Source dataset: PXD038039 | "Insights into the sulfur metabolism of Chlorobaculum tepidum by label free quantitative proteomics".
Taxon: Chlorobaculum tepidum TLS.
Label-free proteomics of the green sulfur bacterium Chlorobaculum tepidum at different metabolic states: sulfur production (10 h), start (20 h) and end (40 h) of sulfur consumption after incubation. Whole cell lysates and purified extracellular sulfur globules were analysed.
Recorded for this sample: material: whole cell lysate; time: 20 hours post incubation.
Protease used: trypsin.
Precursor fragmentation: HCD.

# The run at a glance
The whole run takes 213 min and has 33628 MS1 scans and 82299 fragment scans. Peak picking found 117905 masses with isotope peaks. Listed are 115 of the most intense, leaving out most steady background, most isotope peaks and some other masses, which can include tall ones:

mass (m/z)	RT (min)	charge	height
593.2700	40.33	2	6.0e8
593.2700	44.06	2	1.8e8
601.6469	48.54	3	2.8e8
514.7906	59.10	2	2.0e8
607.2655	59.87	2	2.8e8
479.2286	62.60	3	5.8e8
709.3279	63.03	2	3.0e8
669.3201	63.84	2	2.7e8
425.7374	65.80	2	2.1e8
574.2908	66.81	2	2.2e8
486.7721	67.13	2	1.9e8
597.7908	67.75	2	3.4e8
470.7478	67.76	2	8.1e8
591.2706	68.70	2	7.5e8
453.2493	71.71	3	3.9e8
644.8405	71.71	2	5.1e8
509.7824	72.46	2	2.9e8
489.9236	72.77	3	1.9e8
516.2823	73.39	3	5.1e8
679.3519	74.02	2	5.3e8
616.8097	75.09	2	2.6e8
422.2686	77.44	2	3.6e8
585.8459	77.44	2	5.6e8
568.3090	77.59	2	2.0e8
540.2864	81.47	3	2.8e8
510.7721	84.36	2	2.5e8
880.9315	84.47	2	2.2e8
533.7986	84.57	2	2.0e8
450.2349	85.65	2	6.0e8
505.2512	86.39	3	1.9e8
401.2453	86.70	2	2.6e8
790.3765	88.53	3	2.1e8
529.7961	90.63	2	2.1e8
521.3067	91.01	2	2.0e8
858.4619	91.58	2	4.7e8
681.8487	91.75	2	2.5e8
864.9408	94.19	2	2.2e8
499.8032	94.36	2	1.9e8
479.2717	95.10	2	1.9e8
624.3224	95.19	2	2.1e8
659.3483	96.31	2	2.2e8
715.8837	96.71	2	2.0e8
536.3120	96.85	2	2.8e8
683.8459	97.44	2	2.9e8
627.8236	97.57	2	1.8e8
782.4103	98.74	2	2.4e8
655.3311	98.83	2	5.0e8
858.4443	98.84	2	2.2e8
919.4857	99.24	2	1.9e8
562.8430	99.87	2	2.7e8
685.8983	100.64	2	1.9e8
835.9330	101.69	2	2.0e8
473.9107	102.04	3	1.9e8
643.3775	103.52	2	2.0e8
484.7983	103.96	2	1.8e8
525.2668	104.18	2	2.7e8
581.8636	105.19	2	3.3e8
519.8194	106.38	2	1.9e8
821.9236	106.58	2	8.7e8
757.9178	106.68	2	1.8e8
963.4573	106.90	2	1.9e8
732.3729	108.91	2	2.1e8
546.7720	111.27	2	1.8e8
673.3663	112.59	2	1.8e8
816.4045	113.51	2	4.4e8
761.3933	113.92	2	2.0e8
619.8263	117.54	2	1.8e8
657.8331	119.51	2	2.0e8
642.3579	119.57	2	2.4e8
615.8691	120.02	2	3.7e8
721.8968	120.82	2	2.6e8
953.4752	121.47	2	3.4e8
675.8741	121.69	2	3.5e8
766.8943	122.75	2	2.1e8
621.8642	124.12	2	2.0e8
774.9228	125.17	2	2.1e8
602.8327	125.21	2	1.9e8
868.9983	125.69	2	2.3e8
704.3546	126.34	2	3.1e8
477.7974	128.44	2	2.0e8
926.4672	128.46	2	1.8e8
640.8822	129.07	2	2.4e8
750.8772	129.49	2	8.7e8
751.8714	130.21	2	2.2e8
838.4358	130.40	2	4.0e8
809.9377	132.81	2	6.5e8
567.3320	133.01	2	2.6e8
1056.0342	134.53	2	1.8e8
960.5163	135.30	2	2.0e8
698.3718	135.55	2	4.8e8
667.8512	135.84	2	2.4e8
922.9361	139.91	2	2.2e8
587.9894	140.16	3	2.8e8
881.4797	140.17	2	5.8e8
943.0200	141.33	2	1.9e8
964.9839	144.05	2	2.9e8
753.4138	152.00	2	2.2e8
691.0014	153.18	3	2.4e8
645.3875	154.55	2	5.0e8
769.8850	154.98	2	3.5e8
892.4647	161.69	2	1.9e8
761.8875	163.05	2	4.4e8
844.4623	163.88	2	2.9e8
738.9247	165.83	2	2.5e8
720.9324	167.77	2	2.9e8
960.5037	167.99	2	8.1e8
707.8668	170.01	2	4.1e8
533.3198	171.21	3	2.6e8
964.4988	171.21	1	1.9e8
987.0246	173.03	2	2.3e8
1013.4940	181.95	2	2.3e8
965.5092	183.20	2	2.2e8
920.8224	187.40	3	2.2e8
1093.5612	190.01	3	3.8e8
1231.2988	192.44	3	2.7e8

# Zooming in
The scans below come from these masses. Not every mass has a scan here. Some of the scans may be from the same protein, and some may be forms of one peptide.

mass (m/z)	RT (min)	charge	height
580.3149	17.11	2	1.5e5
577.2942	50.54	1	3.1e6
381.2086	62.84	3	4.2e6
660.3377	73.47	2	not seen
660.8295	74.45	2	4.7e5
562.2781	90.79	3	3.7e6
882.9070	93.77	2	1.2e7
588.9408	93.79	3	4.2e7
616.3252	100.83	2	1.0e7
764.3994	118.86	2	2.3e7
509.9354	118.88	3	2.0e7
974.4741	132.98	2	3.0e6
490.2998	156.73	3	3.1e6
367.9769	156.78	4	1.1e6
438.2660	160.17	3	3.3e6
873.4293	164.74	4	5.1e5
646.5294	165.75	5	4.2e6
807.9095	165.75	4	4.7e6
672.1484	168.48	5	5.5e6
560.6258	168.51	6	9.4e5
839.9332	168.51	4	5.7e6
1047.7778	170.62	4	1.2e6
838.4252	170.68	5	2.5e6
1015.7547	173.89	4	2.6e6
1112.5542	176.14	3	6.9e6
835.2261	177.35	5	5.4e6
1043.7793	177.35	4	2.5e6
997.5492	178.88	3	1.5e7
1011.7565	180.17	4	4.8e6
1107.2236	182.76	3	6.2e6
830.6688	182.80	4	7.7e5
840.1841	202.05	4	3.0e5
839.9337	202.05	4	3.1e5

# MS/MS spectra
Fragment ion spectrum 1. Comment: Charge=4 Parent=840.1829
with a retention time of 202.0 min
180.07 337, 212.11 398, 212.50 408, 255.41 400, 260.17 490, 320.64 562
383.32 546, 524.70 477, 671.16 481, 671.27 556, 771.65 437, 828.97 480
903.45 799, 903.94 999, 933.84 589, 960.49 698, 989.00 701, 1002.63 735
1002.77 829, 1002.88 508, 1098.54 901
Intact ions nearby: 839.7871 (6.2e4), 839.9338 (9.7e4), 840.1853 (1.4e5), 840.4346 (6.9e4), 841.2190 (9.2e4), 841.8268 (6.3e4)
Matches: {"KVVEFAHQHDVTVEGELGVLAGIEDEVHATK isolated at M+1": "25%"}
Protein: fructose-bisphosphate aldolase (fbaA, Q8KDJ7), if the peptide is right
What each peak is:
1098.54	y10
903.45	b16^2
903.94	b16^2 iso1

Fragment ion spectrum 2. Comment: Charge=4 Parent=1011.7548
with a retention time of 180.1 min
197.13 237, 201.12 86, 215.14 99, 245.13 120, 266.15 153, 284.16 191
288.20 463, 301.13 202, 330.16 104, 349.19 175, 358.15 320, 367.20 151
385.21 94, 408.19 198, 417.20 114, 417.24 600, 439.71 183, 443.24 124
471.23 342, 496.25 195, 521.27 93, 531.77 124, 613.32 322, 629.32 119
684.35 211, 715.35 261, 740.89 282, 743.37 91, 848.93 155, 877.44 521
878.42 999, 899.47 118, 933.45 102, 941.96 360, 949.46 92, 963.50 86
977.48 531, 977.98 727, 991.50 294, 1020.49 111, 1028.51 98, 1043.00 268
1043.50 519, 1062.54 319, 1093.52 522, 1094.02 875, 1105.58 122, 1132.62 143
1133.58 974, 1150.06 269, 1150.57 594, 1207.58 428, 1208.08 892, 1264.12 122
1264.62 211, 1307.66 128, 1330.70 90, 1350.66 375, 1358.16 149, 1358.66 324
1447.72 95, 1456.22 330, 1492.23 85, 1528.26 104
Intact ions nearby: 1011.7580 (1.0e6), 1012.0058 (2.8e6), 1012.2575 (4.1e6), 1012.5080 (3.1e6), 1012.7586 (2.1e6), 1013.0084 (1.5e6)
Matches: {"YHGLPFYIAAPVSTIDITMAEGSEIPIEERNPDELR": "99%"}
Protein: Methylthioribose-1-phosphate isomerase (mtnA, Q8KBH1)
What each peak is:
288.20	y2
417.24	y3
629.32	y5
743.37	y6
899.47	y7
1028.51	y8
684.35	y11^2
740.89	y12^2
848.93	y14^2
877.44	y15^2
941.96	y16^2
977.48	y17^2
1043.00	y18^2
1093.52	y19^2
1150.06	y20^2
1207.58	y21^2
1264.12	y22^2
1358.16	y24^2
1456.22	y26^2
301.13	b2
358.15	b3
471.23	b4
715.35	b6
878.42	b7
439.71	b7^2
991.50	b8
496.25	b8^2
1062.54	b9
531.77	b9^2
1133.58	b10
1350.66	y11-NH3
933.45	y16-NH3^2
443.24	a4
1105.58	a10
197.13	int. PV
215.14	int. TI
245.13	int. PF
266.15	int. PVS-H2O
284.16	int. PVS
330.16	int. TID
385.21	int. PVST
408.19	int. PFY
417.20	int. STID
521.27	int. LPFY
613.32	int. PVSTID
977.98	y17^2 iso1
1043.50	y18^2 iso1
1094.02	y19^2 iso1
1150.57	y20^2 iso1
1208.08	y21^2 iso1
1264.62	y22^2 iso1
1358.66	y24^2 iso1

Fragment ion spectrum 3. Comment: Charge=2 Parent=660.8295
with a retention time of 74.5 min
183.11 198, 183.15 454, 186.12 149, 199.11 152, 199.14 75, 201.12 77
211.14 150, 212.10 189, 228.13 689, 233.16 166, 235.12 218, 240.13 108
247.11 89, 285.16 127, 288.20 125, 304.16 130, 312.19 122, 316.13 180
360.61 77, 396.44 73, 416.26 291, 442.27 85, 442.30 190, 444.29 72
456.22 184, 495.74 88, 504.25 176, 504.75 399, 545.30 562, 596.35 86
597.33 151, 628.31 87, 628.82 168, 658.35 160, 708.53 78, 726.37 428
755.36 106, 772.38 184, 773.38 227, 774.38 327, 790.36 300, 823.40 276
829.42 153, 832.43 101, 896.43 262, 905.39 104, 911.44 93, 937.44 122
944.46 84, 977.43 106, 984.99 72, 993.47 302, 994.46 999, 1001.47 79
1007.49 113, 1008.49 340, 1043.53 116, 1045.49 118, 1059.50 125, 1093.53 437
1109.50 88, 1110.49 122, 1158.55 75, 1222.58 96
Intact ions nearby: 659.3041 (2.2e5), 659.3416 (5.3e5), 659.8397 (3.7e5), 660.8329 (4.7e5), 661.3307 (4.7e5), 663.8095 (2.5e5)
Matches: {"GAVVGNYN(+0.98)EGLAR": "98%"}
Protein: Methylthioribose-1-phosphate isomerase (mtnA, Q8KBH1)
What each peak is:
416.26	y4
545.30	y5
823.40	y7
937.44	y8
994.46	y9
1093.53	y10
228.13	b3
905.39	b9
977.43	y9-NH3

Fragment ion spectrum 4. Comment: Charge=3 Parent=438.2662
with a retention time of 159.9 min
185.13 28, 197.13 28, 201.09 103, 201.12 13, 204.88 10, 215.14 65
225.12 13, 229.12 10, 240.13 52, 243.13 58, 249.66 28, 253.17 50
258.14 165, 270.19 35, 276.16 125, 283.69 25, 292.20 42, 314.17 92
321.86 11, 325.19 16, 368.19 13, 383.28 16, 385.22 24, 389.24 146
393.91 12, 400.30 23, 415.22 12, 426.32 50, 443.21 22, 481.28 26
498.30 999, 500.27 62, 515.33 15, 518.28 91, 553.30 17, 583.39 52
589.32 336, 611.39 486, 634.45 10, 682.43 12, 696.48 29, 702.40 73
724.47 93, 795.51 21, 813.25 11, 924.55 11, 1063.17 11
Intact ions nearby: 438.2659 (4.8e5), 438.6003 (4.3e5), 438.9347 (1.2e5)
Matches: {"IRLDILAEIEK": "99%"}
Protein: fructose-bisphosphate aldolase (fbaA, Q8KDJ7)
What each peak is:
276.16	y2
389.24	y3
518.28	y4
589.32	y5
702.40	y6
270.19	b2
383.28	b3
498.30	b4
249.66	b4^2
611.39	b5
724.47	b6
795.51	b7
924.55	b8
258.14	y2-H2O
500.27	y4-H2O
253.17	b2-NH3
481.28	b4-NH3
583.39	a5
696.48	a6
185.13	int. LA
201.09	int. AE
201.12	int. LD-CO
215.14	int. EI-CO
225.12	int. EI-H2O
229.12	int. LD
243.13	int. EI
314.17	int. LAE
385.22	int. RLD
443.21	int. AEIE

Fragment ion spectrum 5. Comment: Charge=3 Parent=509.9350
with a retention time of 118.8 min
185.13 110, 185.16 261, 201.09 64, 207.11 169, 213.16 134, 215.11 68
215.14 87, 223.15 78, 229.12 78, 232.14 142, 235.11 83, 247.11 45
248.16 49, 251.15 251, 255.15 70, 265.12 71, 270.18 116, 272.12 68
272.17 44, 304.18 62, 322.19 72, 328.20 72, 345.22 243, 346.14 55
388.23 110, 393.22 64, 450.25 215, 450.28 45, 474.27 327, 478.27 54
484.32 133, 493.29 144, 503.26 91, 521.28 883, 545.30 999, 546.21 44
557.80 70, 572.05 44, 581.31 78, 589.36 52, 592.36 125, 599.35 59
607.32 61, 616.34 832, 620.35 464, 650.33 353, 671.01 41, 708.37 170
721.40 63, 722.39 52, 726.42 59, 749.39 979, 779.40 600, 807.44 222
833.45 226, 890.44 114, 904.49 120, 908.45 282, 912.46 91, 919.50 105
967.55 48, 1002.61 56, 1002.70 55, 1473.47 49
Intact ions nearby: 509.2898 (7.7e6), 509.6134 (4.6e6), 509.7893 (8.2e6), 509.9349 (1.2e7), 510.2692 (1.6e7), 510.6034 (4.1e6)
Matches: {"HLAAGAVEYAAELGR": "99%"}
Protein: fructose-bisphosphate aldolase (fbaA, Q8KDJ7)
What each peak is:
232.14	y2
345.22	y3
474.27	y4
545.30	y5
616.34	y6
779.40	y7
908.45	y8
251.15	b2
322.19	b3
393.22	b4
450.25	b5
521.28	b6
620.35	b7
749.39	b8
912.46	b9
215.11	y2-NH3
328.20	y3-NH3
890.44	y8-H2O
304.18	b3-H2O
223.15	a2
493.29	a6
592.36	a7
721.40	a8
185.13	int. LA
201.09	int. AE
207.11	int. YA-CO
229.12	int. VE
235.11	int. YA
272.12	int. AAE

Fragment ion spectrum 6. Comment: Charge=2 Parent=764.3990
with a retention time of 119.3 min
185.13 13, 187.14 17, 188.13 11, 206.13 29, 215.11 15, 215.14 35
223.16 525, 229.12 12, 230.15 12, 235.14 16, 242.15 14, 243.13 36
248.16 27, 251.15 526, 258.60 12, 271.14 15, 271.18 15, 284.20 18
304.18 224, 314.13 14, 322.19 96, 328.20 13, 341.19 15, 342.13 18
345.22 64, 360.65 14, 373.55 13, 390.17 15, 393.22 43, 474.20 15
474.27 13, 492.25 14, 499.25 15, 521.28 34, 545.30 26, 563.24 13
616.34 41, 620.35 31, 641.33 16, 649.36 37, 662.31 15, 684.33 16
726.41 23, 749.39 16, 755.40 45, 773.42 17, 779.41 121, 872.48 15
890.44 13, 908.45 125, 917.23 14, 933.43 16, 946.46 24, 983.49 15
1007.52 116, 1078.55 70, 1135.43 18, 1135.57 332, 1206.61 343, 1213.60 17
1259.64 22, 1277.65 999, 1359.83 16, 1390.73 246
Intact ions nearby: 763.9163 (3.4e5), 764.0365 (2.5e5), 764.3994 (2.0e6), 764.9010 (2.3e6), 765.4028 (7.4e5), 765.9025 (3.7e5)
The same neutral mass as scan 5, at another charge. Recurring here: scan 5's b7, b8, y3, y4, y5, y6, y7 and y8.
Matches: {"HLAAGAVEYAAELGR": "99%"}
Protein: fructose-bisphosphate aldolase (fbaA, Q8KDJ7)
What each peak is:
345.22	y3
474.27	y4
545.30	y5
616.34	y6
779.41	y7
908.45	y8
1007.52	y9
1078.55	y10
1135.57	y11
1206.61	y12
1277.65	y13
1390.73	y14
251.15	b2
322.19	b3
393.22	b4
521.28	b6
620.35	b7
749.39	b8
983.49	b10
492.25	b10^2
215.11	y2-NH3
328.20	y3-NH3
890.44	y8-H2O
1259.64	y13-H2O
304.18	b3-H2O
223.16	a2
755.40	parent-H2O^2
185.13	int. LA
215.14	int. EL-CO
229.12	int. VE
243.13	int. EL
271.14	int. AAGA

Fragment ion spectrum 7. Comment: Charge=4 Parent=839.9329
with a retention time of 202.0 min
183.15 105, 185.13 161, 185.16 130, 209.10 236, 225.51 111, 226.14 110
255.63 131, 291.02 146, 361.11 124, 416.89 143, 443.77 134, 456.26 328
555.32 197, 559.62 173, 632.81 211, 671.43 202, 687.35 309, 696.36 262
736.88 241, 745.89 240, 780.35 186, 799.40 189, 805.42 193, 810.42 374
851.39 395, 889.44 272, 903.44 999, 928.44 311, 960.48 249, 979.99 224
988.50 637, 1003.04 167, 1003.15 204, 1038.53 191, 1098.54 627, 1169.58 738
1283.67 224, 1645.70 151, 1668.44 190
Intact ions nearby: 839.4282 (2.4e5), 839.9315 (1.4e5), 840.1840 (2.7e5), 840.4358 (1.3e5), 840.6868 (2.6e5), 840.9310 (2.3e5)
Matches: {"KVVEFAHQHDVTVEGELGVLAGIEDEVHATK": "90%"}
Protein: fructose-bisphosphate aldolase (fbaA, Q8KDJ7)
What each peak is:
456.26	y4
555.32	y5
799.40	y7
928.44	y8
1098.54	y10
1169.58	y11
696.36	b12^2
745.89	b13^2
810.42	b14^2
559.62	b15^3
903.44	b16^2
988.50	b18^2
687.35	b12-H2O^2
736.88	b13-H2O^2
979.99	b18-NH3^2
185.13	int. LA
209.10	int. AH

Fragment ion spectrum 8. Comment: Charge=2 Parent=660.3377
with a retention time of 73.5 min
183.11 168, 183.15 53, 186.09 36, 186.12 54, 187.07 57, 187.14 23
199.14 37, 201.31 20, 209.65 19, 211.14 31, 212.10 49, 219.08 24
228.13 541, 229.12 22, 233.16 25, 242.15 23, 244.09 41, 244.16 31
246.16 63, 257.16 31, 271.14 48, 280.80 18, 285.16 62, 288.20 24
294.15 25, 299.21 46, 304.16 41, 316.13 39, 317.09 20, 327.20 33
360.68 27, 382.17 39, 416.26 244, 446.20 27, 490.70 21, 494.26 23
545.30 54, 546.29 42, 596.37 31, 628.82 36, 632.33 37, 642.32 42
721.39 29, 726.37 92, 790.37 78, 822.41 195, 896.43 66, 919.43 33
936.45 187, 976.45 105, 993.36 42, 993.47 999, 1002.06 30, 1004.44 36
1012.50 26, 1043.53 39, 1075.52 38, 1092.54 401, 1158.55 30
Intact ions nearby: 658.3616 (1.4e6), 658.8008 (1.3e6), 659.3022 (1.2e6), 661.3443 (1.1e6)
Compared with scan 3, the neutral mass is about 0.98 Da lighter. Shared peaks include that scan's b3, y4 and y5. Shifted by that mass: scan 3's y7 to 822.41, y8 to 936.45, y9 to 993.47, y10 to 1092.54.
Matches: {"GAVVGNYNEGLAR": "99%"}
Protein: Methylthioribose-1-phosphate isomerase (mtnA, Q8KBH1)
What each peak is:
246.16	y2
416.26	y4
545.30	y5
822.41	y7
936.45	y8
993.47	y9
1092.54	y10
228.13	b3
327.20	b4
642.32	y6-NH3
919.43	y8-NH3
976.45	y9-NH3
1075.52	y10-NH3
299.21	a4
187.07	int. EG
199.14	int. VV
242.15	int. GLA
244.09	int. NE
271.14	int. VGN

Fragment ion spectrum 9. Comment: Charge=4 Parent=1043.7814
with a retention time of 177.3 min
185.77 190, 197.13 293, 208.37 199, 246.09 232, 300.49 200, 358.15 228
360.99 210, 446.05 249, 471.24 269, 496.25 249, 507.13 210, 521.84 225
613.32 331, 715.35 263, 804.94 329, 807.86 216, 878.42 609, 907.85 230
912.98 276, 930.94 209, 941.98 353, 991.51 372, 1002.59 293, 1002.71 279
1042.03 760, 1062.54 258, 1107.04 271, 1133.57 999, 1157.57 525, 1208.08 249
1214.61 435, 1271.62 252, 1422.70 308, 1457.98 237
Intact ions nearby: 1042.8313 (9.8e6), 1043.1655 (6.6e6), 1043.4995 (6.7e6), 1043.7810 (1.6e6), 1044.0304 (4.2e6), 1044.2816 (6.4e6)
Relative to scan 2, the neutral mass is about 128.11 Da heavier. Shared peaks include that scan's b3, b4, b6, b7, b8, b8^2, b9 and b10. Shifted by that mass, divided by the ion's charge: that scan's y12^2 to 804.94 (y13^2 here), y14^2 to 912.98 (y15^2 here), y18^2 to 1107.04 (y19^2 here), y19^2 to 1157.57 (y20^2 here), y21^2 to 1271.62 (y22^2 here).
Matches: {"YHGLPFYIAAPVSTIDITMAEGSEIPIEERNPDELRK": "90%"}
Protein: Methylthioribose-1-phosphate isomerase (mtnA, Q8KBH1)
What each peak is:
804.94	y13^2
912.98	y15^2
1107.04	y19^2
1157.57	y20^2
1271.62	y22^2
358.15	b3
471.24	b4
715.35	b6
878.42	b7
991.51	b8
496.25	b8^2
1062.54	b9
1133.57	b10
197.13	int. PV
613.32	int. PVSTID

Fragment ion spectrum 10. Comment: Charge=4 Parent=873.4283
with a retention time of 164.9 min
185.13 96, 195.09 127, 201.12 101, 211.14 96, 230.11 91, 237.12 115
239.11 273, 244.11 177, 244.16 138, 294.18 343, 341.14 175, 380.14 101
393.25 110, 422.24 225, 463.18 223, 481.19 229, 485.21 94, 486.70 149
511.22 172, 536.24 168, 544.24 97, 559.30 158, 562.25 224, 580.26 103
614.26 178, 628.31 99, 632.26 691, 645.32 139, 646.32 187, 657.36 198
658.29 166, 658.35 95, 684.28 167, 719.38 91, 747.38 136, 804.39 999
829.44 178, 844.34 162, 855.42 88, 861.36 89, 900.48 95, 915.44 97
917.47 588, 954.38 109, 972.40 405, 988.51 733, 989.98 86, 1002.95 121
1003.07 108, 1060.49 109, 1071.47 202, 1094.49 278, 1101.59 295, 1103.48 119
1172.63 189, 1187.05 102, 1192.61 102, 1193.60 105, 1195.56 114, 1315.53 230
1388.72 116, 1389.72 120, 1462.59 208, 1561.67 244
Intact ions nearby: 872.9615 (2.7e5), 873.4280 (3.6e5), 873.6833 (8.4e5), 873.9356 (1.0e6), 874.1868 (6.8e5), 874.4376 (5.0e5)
Matches: {"HTYTEPDQVEDFVGKTGVDSLAIAIGTSHGAFK": "90%"}
Protein: fructose-bisphosphate aldolase (fbaA, Q8KDJ7)
What each peak is:
294.18	y2
422.24	y4
559.30	y5
646.32	y6
747.38	y7
804.39	y8
917.47	y9
988.51	y10
1101.59	y11
1172.63	y12
239.11	b2
632.26	b5
844.34	b7
972.40	b8
486.70	b8^2
1071.47	b9
536.24	b9^2
1315.53	b11
1462.59	b12
1561.67	b13
1103.48	b20^2
1195.56	b22^2
915.44	b26^3
628.31	y6-H2O
485.21	b4-H2O
614.26	b5-H2O
954.38	b8-H2O
1094.49	b20-H2O^2
1187.05	b22-NH3^2
185.13	int. LA
195.09	int. HG
201.12	int. SL
341.14	int. PDQ
684.28	int. PDQVED

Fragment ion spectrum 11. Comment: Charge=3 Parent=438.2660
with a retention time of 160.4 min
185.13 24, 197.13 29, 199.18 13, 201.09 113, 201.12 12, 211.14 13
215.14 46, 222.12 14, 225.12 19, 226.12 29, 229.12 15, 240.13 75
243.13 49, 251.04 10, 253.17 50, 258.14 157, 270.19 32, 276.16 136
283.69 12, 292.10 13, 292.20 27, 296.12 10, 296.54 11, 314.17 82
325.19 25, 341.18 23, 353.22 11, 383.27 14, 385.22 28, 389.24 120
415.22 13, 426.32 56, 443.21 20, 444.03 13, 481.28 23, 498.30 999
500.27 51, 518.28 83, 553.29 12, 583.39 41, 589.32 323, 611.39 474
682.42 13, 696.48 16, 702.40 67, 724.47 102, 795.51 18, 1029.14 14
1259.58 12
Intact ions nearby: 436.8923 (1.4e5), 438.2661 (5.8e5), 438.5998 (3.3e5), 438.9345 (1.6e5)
The same precursor as scan 4. Recurring here: that scan's b5, b6, b7, y2, y3, y4, y5 and y6.
Matches: {"IRLDILAEIEK": "99%"}
Protein: fructose-bisphosphate aldolase (fbaA, Q8KDJ7)
What each peak is:
276.16	y2
389.24	y3
518.28	y4
589.32	y5
702.40	y6
270.19	b2
383.27	b3
498.30	b4
611.39	b5
724.47	b6
795.51	b7
258.14	y2-H2O
500.27	y4-H2O
253.17	b2-NH3
481.28	b4-NH3
583.39	a5
696.48	a6
185.13	int. LA
201.09	int. AE
201.12	int. LD-CO
215.14	int. EI-CO
225.12	int. EI-H2O
229.12	int. LD
243.13	int. EI
314.17	int. LAE
385.22	int. RLD
443.21	int. AEIE

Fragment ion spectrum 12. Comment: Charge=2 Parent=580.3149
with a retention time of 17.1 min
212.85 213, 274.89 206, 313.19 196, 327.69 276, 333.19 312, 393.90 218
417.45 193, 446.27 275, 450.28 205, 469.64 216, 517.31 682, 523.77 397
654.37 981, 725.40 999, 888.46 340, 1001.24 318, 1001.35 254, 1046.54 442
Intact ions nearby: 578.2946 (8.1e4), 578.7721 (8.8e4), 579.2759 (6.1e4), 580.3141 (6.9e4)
Matches: {"IGTYAHAISAR": "99%"}
Protein: Methylthioribose-1-phosphate isomerase (mtnA, Q8KBH1)
What each peak is:
333.19	y3
446.27	y4
517.31	y5
654.37	y6
327.69	y6^2
725.40	y7
888.46	y8
1046.54	y10
523.77	y10^2

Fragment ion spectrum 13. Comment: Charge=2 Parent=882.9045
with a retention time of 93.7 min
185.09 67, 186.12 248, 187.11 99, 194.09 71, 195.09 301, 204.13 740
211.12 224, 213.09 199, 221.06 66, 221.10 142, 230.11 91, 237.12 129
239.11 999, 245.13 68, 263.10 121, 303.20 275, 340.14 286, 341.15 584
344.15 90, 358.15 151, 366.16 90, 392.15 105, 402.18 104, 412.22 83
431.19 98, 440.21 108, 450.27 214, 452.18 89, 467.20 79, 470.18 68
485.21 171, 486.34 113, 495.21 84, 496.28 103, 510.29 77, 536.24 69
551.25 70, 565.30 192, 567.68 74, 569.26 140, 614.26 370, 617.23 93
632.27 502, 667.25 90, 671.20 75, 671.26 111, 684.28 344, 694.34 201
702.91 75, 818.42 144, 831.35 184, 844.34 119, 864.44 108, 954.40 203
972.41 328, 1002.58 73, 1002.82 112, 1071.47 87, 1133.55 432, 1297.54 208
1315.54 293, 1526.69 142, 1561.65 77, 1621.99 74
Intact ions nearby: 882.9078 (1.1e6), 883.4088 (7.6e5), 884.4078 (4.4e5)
Relative to scan 10, this peptide measures about 1725.89 Da lighter. Shared peaks include scan 10's b2, b5, b7, b8, b9, b9^2 and b11.
Matches: {"HTYTEPDQVEDFVGK": "99%"}
Protein: fructose-bisphosphate aldolase (fbaA, Q8KDJ7)
What each peak is:
204.13	y2
303.20	y3
450.27	y4
565.30	y5
694.34	y6
1133.55	y10
1526.69	y13
239.11	b2
402.18	b3
632.27	b5
844.34	b7
972.41	b8
1071.47	b9
536.24	b9^2
1315.54	b11
186.12	y2-H2O
187.11	y2-NH3
221.10	b2-H2O
485.21	b4-H2O
614.26	b5-H2O
954.40	b8-H2O
1297.54	b11-H2O
211.12	a2
185.09	int. PD-CO
213.09	int. PD
263.10	int. DF
341.15	int. PDQ
344.15	int. VED
392.15	int. EDF
440.21	int. PDQV
470.18	int. EPDQ
495.21	int. TYTE
569.26	int. PDQVE
684.28	int. PDQVED

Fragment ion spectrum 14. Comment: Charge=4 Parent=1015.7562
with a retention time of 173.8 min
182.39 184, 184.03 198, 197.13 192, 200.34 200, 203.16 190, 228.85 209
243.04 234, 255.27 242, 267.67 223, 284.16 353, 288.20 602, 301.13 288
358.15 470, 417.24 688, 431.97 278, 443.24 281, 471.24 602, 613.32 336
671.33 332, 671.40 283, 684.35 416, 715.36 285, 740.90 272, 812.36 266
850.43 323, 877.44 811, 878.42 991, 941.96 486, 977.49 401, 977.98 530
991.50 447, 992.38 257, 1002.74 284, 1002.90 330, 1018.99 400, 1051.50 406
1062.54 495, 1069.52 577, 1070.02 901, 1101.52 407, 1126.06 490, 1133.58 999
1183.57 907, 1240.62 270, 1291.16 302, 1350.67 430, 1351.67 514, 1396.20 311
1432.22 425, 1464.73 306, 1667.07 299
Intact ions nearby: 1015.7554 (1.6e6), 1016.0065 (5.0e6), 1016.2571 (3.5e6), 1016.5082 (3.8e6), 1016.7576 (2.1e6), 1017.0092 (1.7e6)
Compared with scan 2, the neutral mass is about 16.01 Da heavier. Shared peaks include scan 2's b10, y2, y3, y11^2, y12^2, y15^2, y16^2 and y17^2. Shifted by that mass, divided by the ion's charge: that scan's y19^2 to 1101.52.
Matches: {"YHGLPFYIAAPVSTIDITM(+15.99)AEGSEIPIEERNPDELR": "90%"}
Protein: Methylthioribose-1-phosphate isomerase (mtnA, Q8KBH1)
What each peak is:
288.20	y2
417.24	y3
684.35	y11^2
740.90	y12^2
877.44	y15^2
941.96	y16^2
977.49	y17^2
1101.52	y19^2
301.13	b2
358.15	b3
471.24	b4
715.36	b6
878.42	b7
991.50	b8
1062.54	b9
1133.58	b10
1350.67	y11-NH3
1069.52	y19-CH4SO^2
443.24	a4
850.43	a7
197.13	int. PV
284.16	int. PVS
613.32	int. PVSTID
977.98	y17^2 iso1
1070.02	y19-CH4SO^2 iso1
1351.67	y11-NH3 iso1

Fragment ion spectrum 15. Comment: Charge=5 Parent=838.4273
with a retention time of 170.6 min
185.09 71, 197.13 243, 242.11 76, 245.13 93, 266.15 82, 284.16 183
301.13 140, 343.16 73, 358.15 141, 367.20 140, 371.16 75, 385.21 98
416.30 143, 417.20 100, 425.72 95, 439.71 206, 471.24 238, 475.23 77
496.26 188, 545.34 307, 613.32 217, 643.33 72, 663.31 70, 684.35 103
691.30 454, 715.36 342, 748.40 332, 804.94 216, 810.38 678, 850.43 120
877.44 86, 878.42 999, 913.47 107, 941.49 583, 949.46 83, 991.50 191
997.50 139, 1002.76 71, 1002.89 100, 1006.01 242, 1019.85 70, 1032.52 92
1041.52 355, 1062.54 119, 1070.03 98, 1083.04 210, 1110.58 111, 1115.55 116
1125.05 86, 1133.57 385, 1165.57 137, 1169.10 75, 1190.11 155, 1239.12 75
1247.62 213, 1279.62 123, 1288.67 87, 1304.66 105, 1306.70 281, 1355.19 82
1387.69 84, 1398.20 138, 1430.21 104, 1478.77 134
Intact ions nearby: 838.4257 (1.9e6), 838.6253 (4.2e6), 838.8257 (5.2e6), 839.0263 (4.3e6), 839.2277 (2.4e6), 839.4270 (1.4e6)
Relative to scan 9, the neutral mass is about 16.00 Da heavier. The peaks in common include that scan's b4, b6, b7, b8, b8^2, b9, b10 and y13^2. Moved by the same mass, divided by the ion's charge: scan 9's y20^2 to 1165.57, y22^2 to 1279.62.
Matches: {"YHGLPFYIAAPVSTIDITM(+15.99)AEGSEIPIEERNPDELRK": "99%"}
Protein: Methylthioribose-1-phosphate isomerase (mtnA, Q8KBH1)
What each peak is:
416.30	y3
545.34	y4
643.33	y10^2
748.40	y12^2
804.94	y13^2
941.49	y16^2
1006.01	y17^2
1041.52	y18^2
1165.57	y20^2
1279.62	y22^2
1430.21	y25^2
301.13	b2
358.15	b3
471.24	b4
715.36	b6
878.42	b7
439.71	b7^2
991.50	b8
496.26	b8^2
1062.54	b9
1133.57	b10
1478.77	y12-NH3
997.50	y17-NH3^2
1032.52	y18-H2O^2
1247.62	y22-CH4SO^2
1398.20	y25-CH4SO^2
850.43	a7
197.13	int. PV
245.13	int. PF
266.15	int. PVS-H2O
284.16	int. PVS
385.21	int. PVST
417.20	int. STID
613.32	int. PVSTID

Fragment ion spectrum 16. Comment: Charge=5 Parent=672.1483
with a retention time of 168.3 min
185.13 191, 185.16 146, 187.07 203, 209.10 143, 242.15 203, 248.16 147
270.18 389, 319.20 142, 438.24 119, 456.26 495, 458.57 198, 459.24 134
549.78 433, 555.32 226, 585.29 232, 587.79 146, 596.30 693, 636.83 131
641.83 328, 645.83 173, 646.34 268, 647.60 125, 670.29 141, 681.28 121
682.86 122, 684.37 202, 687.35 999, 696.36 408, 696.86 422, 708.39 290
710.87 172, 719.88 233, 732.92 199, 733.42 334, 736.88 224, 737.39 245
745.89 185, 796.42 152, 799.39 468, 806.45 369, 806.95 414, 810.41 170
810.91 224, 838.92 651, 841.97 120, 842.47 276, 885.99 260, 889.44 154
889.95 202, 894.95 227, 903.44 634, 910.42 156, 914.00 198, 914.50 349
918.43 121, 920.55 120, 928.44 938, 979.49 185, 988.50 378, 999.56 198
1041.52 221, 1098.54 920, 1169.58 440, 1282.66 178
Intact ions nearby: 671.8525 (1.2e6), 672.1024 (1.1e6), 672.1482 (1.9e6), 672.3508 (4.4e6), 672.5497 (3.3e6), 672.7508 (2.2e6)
Same neutral mass as scan 7, at another charge, but 34 min earlier. The peaks in common include that scan's b16^2, b18^2, y4, y5, y7, y8, y10 and y11.
Matches: {"KVVEFAHQHDVTVEGELGVLAGIEDEVHATK": "99%"}
Protein: fructose-bisphosphate aldolase (fbaA, Q8KDJ7)
What each peak is:
248.16	y2
319.20	y3
456.26	y4
555.32	y5
684.37	y6
799.39	y7
928.44	y8
1041.52	y9
1098.54	y10
549.78	y10^2
1169.58	y11
585.29	y11^2
1282.66	y12
641.83	y12^2
719.88	y14^2
596.30	b10^2
645.83	b11^2
696.36	b12^2
745.89	b13^2
810.41	b14^2
838.92	b15^2
903.44	b16^2
988.50	b18^2
438.24	y4-H2O
910.42	y8-H2O
682.86	y13-NH3^2
710.87	y14-H2O^2
587.79	b10-NH3^2
636.83	b11-H2O^2
687.35	b12-H2O^2
736.88	b13-H2O^2
979.49	b18-H2O^2
185.13	int. LA
187.07	int. EG
209.10	int. AH
242.15	int. LAG
270.18	int. LGV
646.34	b11^2 iso1
696.86	b12^2 iso1
737.39	b13-H2O^2 iso1
810.91	b14^2 iso1

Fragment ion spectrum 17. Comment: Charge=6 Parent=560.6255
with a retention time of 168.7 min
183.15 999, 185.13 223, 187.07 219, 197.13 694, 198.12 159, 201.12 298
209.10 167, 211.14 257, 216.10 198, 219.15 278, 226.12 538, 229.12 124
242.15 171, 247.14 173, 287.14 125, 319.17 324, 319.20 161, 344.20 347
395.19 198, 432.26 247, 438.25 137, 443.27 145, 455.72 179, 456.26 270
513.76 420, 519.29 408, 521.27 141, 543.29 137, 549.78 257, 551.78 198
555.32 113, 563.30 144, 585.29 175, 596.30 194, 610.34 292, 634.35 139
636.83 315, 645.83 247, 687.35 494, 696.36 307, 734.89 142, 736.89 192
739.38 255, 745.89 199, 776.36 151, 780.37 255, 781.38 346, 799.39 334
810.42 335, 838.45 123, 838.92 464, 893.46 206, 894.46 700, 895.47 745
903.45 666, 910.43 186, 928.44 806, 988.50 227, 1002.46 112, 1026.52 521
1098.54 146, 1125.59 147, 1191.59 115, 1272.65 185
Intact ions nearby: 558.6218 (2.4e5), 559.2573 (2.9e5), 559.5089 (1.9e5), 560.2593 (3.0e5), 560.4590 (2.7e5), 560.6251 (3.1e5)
Matches: {"KVVEFAHQHDVTVEGELGVLAGIEDEVHATK isolated at M+2": "99%"}
Protein: fructose-bisphosphate aldolase (fbaA, Q8KDJ7)
What each peak is:
319.20	y3
456.26	y4
555.32	y5
799.39	y7
928.44	y8
521.27	y9^2
1098.54	y10
549.78	y10^2
585.29	y11^2
1191.59	b10
596.30	b10^2
645.83	b11^2
696.36	b12^2
745.89	b13^2
810.42	b14^2
838.92	b15^2
903.45	b16^2
988.50	b18^2
438.25	y4-H2O
781.38	y7-H2O
910.43	y8-H2O
455.72	y8-H2O^2
211.14	b2-NH3
1272.65	b11-H2O
636.83	b11-H2O^2
687.35	b12-H2O^2
736.89	b13-H2O^2
185.13	int. LA
187.07	int. EG
201.12	int. VT
209.10	int. AH
229.12	int. VE
242.15	int. LAG

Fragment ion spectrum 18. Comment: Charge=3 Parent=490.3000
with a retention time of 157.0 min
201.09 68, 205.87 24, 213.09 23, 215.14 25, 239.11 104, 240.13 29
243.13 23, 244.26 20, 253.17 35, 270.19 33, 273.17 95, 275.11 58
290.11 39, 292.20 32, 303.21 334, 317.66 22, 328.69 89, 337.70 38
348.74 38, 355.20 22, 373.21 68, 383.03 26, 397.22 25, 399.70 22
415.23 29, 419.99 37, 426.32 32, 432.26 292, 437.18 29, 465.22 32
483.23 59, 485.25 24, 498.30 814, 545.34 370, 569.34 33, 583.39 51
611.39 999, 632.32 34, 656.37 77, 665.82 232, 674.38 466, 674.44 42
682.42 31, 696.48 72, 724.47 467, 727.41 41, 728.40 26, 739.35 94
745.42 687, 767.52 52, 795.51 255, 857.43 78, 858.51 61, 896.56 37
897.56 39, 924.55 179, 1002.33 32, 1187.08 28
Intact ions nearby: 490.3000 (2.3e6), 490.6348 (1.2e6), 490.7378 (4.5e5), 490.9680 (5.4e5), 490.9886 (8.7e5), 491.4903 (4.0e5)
Against scan 4, the neutral mass is about 156.10 Da heavier. The peaks in common include scan 4's b2, b4, b5, b6, b7 and b8. Shifted by that mass: scan 4's y2 to 432.26 (y3 here), y3 to 545.34 (y4 here), y4 to 674.38 (y5 here), y5 to 745.42 (y6 here), y6 to 858.51 (y7 here).
Matches: {"IRLDILAEIEKR": "99%"}
Protein: fructose-bisphosphate aldolase (fbaA, Q8KDJ7)
What each peak is:
303.21	y2
432.26	y3
545.34	y4
273.17	y4^2
674.38	y5
337.70	y5^2
745.42	y6
373.21	y6^2
858.51	y7
270.19	b2
498.30	b4
611.39	b5
724.47	b6
795.51	b7
924.55	b8
415.23	y3-NH3
656.37	y5-H2O
328.69	y5-H2O^2
727.41	y6-H2O
728.40	y6-NH3
253.17	b2-NH3
583.39	a5
696.48	a6
767.52	a7
896.56	a8
201.09	int. AE
215.14	int. EI-CO
243.13	int. EI
897.56	a8 iso1

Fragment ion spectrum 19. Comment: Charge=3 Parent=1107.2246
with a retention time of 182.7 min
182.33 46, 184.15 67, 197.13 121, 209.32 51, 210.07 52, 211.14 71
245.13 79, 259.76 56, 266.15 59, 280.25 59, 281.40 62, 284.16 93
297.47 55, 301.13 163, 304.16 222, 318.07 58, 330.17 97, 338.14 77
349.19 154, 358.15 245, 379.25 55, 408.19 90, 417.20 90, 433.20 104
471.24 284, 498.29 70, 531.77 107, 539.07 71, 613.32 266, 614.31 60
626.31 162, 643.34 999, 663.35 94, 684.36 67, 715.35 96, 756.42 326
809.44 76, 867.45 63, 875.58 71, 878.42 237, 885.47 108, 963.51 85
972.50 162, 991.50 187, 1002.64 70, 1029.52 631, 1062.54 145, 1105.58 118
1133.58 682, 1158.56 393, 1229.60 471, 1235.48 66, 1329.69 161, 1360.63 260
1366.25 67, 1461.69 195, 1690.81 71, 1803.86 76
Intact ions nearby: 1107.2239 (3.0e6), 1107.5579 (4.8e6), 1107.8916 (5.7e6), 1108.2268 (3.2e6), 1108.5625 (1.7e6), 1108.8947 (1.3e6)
Against scan 2, this peptide measures about 724.34 Da lighter. The peaks in common include that scan's b3, b4, b6, b7, b8, b9, b9^2 and b10.
Matches: {"YHGLPFYIAAPVSTIDITMAEGSEIPIEER": "99%"}
Protein: Methylthioribose-1-phosphate isomerase (mtnA, Q8KBH1)
What each peak is:
304.16	y2
433.20	y3
643.34	y5
756.42	y6
885.47	y7
972.50	y8
1029.52	y9
1158.56	y10
1229.60	y11
1360.63	y12
1461.69	y13
301.13	b2
358.15	b3
471.24	b4
715.35	b6
878.42	b7
991.50	b8
1062.54	b9
531.77	b9^2
1133.58	b10
1329.69	b12
626.31	y5-NH3
867.45	y7-H2O
963.51	a8
1105.58	a10
197.13	int. PV
211.14	int. LP
245.13	int. PF
266.15	int. PVS-H2O
284.16	int. PVS
330.17	int. TID
408.19	int. PFY
417.20	int. STID
498.29	int. PVSTI
613.32	int. PVSTID
663.35	int. PFYIAA

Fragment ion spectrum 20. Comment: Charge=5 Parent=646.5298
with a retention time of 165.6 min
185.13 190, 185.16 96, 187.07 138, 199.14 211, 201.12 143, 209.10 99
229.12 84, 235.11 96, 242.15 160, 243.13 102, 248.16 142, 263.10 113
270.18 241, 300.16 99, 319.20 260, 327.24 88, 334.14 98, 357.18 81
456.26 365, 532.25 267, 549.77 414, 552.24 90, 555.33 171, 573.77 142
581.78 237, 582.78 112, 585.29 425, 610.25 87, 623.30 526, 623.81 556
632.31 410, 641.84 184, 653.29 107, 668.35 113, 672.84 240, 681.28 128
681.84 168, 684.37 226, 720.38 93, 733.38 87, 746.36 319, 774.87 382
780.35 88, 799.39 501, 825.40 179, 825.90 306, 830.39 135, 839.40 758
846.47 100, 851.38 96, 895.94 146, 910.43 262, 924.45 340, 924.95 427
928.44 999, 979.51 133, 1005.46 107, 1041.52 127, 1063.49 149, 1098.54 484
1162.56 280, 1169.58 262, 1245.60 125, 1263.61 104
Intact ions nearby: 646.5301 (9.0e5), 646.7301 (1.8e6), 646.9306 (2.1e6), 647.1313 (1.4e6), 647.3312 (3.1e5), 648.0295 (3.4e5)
Against scan 7, the neutral mass is about 128.09 Da lighter. Recurring here: that scan's y4, y5, y7, y8, y10 and y11. Moved by the same mass, divided by the ion's charge: scan 7's b12^2 to 632.31 (b11^2 here), b13^2 to 681.84 (b12^2 here), b14^2 to 746.36 (b13^2 here), b16^2 to 839.40 (b15^2 here), b18^2 to 924.45 (b17^2 here).
Matches: {"VVEFAHQHDVTVEGELGVLAGIEDEVHATK": "99%"}
Protein: fructose-bisphosphate aldolase (fbaA, Q8KDJ7)
What each peak is:
248.16	y2
319.20	y3
456.26	y4
555.33	y5
684.37	y6
799.39	y7
928.44	y8
1041.52	y9
1098.54	y10
549.77	y10^2
1169.58	y11
585.29	y11^2
641.84	y12^2
199.14	b2
1063.49	b9
532.25	b9^2
1162.56	b10
581.78	b10^2
1263.61	b11
632.31	b11^2
681.84	b12^2
746.36	b13^2
774.87	b14^2
839.40	b15^2
895.94	b16^2
924.45	b17^2
910.43	y8-H2O
1245.60	b11-H2O
623.30	b11-H2O^2
672.84	b12-H2O^2
830.39	b15-H2O^2
185.13	int. LA
187.07	int. EG
201.12	int. VT
209.10	int. AH
229.12	int. VE
242.15	int. LAG
243.13	int. EL
270.18	int. LGV
300.16	int. GEL
357.18	int. GELG
623.81	b11-H2O^2 iso1
924.95	b17^2 iso1

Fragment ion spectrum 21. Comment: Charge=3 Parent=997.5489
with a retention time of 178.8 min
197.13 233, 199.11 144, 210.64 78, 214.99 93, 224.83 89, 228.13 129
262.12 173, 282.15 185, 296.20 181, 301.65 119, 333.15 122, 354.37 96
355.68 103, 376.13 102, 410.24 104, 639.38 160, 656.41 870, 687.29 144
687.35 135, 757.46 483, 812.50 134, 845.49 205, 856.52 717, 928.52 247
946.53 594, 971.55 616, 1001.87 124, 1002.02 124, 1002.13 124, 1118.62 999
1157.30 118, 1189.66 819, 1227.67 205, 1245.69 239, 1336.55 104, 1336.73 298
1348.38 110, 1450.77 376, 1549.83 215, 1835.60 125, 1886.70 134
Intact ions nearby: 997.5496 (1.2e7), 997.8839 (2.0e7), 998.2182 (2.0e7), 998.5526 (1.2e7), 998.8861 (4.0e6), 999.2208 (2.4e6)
Matches: {"KIFGTQVATPTTPVVNFAFDVTPGTLIR": "90%"}
Protein: Methylthioribose-1-phosphate isomerase (mtnA, Q8KBH1)
What each peak is:
656.41	y6
757.46	y7
856.52	y8
971.55	y9
1118.62	y10
1189.66	y11
1336.73	y12
1450.77	y13
1549.83	y14
845.49	b8
946.53	b9
1245.69	b12
639.38	y6-NH3
928.52	b9-H2O
1227.67	b12-H2O
197.13	int. PV
199.11	int. TP
228.13	int. QV
262.12	int. NF
296.20	int. PVV
333.15	int. NFA
410.24	int. PVVN

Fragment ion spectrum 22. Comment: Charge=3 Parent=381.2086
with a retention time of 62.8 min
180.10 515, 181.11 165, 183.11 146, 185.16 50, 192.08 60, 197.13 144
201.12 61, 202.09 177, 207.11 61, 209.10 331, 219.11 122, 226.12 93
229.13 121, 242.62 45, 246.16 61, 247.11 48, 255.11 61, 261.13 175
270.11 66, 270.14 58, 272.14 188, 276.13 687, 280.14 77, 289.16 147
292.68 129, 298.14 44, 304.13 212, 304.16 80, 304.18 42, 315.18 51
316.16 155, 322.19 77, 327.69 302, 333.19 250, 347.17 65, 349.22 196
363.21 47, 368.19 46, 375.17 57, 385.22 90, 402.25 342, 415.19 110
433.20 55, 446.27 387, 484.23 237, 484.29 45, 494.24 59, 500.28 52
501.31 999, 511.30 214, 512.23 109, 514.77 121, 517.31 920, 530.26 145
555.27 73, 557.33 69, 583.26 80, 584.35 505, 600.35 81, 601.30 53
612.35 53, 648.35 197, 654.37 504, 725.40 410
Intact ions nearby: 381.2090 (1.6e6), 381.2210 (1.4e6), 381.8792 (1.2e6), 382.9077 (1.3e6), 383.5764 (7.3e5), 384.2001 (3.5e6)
Relative to scan 12, the neutral mass is about 18.01 Da lighter. Recurring here: that scan's y3, y4, y5, y6, y6^2 and y7. Moved by the same mass, divided by the ion's charge: scan 12's y10^2 to 514.77.
Matches: {"IGT(-18.01)YAHAISAR": "85%"}
Protein: Methylthioribose-1-phosphate isomerase (mtnA, Q8KBH1)
What each peak is:
246.16	y2
333.19	y3
446.27	y4
517.31	y5
654.37	y6
327.69	y6^2
725.40	y7
363.21	y7^2
514.77	y10^2
229.13	y2-NH3
315.18	y3-H2O
316.16	y3-NH3
500.28	y5-NH3
280.14	int. AHA
304.13	int. GT(-18.01)Y
322.19	int. HAI
375.17	int. GT(-18.01)YA

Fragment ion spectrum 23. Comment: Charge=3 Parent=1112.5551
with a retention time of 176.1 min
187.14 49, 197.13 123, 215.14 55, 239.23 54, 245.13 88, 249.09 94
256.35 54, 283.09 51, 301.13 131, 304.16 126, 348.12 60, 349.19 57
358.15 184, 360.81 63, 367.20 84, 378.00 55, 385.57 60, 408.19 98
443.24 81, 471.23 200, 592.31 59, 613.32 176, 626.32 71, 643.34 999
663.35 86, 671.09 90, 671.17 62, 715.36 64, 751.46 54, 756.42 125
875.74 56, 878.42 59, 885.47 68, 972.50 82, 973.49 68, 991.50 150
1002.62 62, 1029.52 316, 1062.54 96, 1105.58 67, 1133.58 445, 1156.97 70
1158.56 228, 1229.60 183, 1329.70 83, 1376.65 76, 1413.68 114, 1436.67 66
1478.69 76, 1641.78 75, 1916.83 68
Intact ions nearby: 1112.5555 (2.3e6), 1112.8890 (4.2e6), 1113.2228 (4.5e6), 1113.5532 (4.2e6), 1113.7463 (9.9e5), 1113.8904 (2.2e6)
Compared with scan 19, this peptide measures about 15.99 Da heavier. Shared peaks include that scan's y2, y5, y6, y7, y8, y9, y10 and y11.
Matches: {"YHGLPFYIAAPVSTIDITM(+15.99)AEGSEIPIEER": "99%"}
Protein: Methylthioribose-1-phosphate isomerase (mtnA, Q8KBH1)
What each peak is:
304.16	y2
643.34	y5
756.42	y6
885.47	y7
443.24	y7^2
972.50	y8
1029.52	y9
1158.56	y10
1229.60	y11
301.13	b2
358.15	b3
471.23	b4
715.36	b6
878.42	b7
991.50	b8
1062.54	b9
1133.58	b10
1329.70	b12
626.32	y5-NH3
1413.68	y13-CH4SO
973.49	b8-H2O
1105.58	a10
187.14	int. TI-CO
197.13	int. PV
215.14	int. TI
245.13	int. PF
249.09	int. TM(+15.99)
348.12	int. M(+15.99)AE
408.19	int. PFY
592.31	int. PFYIA
613.32	int. PVSTID
663.35	int. PFYIAA

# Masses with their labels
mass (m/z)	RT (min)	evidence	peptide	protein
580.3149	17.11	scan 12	IGTYAHAISAR	mtnA
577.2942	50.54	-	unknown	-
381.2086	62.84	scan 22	IGT(-18.01)YAHAISAR	mtnA
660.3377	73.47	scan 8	GAVVGNYNEGLAR	mtnA
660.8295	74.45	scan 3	GAVVGNYN(+0.98)EGLAR	mtnA
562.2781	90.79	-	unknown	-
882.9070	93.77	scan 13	HTYTEPDQVEDFVGK	fbaA
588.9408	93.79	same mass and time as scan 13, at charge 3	HTYTEPDQVEDFVGK	fbaA
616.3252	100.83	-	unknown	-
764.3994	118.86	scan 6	HLAAGAVEYAAELGR	fbaA
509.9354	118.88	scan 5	HLAAGAVEYAAELGR	fbaA
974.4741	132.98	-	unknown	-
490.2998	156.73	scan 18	IRLDILAEIEKR	fbaA
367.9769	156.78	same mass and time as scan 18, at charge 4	IRLDILAEIEKR	fbaA
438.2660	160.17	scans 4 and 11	IRLDILAEIEK	fbaA
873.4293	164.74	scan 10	HTYTEPDQVEDFVGKTGVDSLAIAIGTSHGAFK	fbaA
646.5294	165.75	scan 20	VVEFAHQHDVTVEGELGVLAGIEDEVHATK	fbaA
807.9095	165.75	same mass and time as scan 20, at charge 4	VVEFAHQHDVTVEGELGVLAGIEDEVHATK	fbaA
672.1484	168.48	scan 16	KVVEFAHQHDVTVEGELGVLAGIEDEVHATK	fbaA
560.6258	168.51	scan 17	KVVEFAHQHDVTVEGELGVLAGIEDEVHATK isolated at M+2	fbaA
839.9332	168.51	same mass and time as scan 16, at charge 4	KVVEFAHQHDVTVEGELGVLAGIEDEVHATK	fbaA
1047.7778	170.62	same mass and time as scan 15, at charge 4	YHGLPFYIAAPVSTIDITM(+15.99)AEGSEIPIEERNPDELRK	mtnA
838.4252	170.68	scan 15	YHGLPFYIAAPVSTIDITM(+15.99)AEGSEIPIEERNPDELRK	mtnA
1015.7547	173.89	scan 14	YHGLPFYIAAPVSTIDITM(+15.99)AEGSEIPIEERNPDELR	mtnA
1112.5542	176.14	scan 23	YHGLPFYIAAPVSTIDITM(+15.99)AEGSEIPIEER	mtnA
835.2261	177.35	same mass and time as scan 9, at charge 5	YHGLPFYIAAPVSTIDITMAEGSEIPIEERNPDELRK	mtnA
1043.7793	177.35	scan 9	YHGLPFYIAAPVSTIDITMAEGSEIPIEERNPDELRK	mtnA
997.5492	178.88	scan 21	KIFGTQVATPTTPVVNFAFDVTPGTLIR	mtnA
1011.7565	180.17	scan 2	YHGLPFYIAAPVSTIDITMAEGSEIPIEERNPDELR	mtnA
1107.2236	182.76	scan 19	YHGLPFYIAAPVSTIDITMAEGSEIPIEER	mtnA
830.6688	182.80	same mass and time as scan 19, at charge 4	YHGLPFYIAAPVSTIDITMAEGSEIPIEER	mtnA
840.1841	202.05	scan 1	KVVEFAHQHDVTVEGELGVLAGIEDEVHATK isolated at M+1 (only a guess)	fbaA, if the peptide is right
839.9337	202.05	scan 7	KVVEFAHQHDVTVEGELGVLAGIEDEVHATK	fbaA

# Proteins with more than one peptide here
- Scans 2, 3, 8, 9, 12, 14, 15, 19, 21, 22 and 23: 6 peptides of Methylthioribose-1-phosphate isomerase (mtnA, Q8KBH1). These scans cover residues 257-331 and 338-350 of its 354 residues.
- Scans 4, 5, 6, 7, 10, 11, 13, 16, 17, 18 and 20: 7 peptides of fructose-bisphosphate aldolase (fbaA, Q8KDJ7). These scans cover residues 73-87, 133-196 and 205-216 of its 323 residues. Scan 1 may belong here too.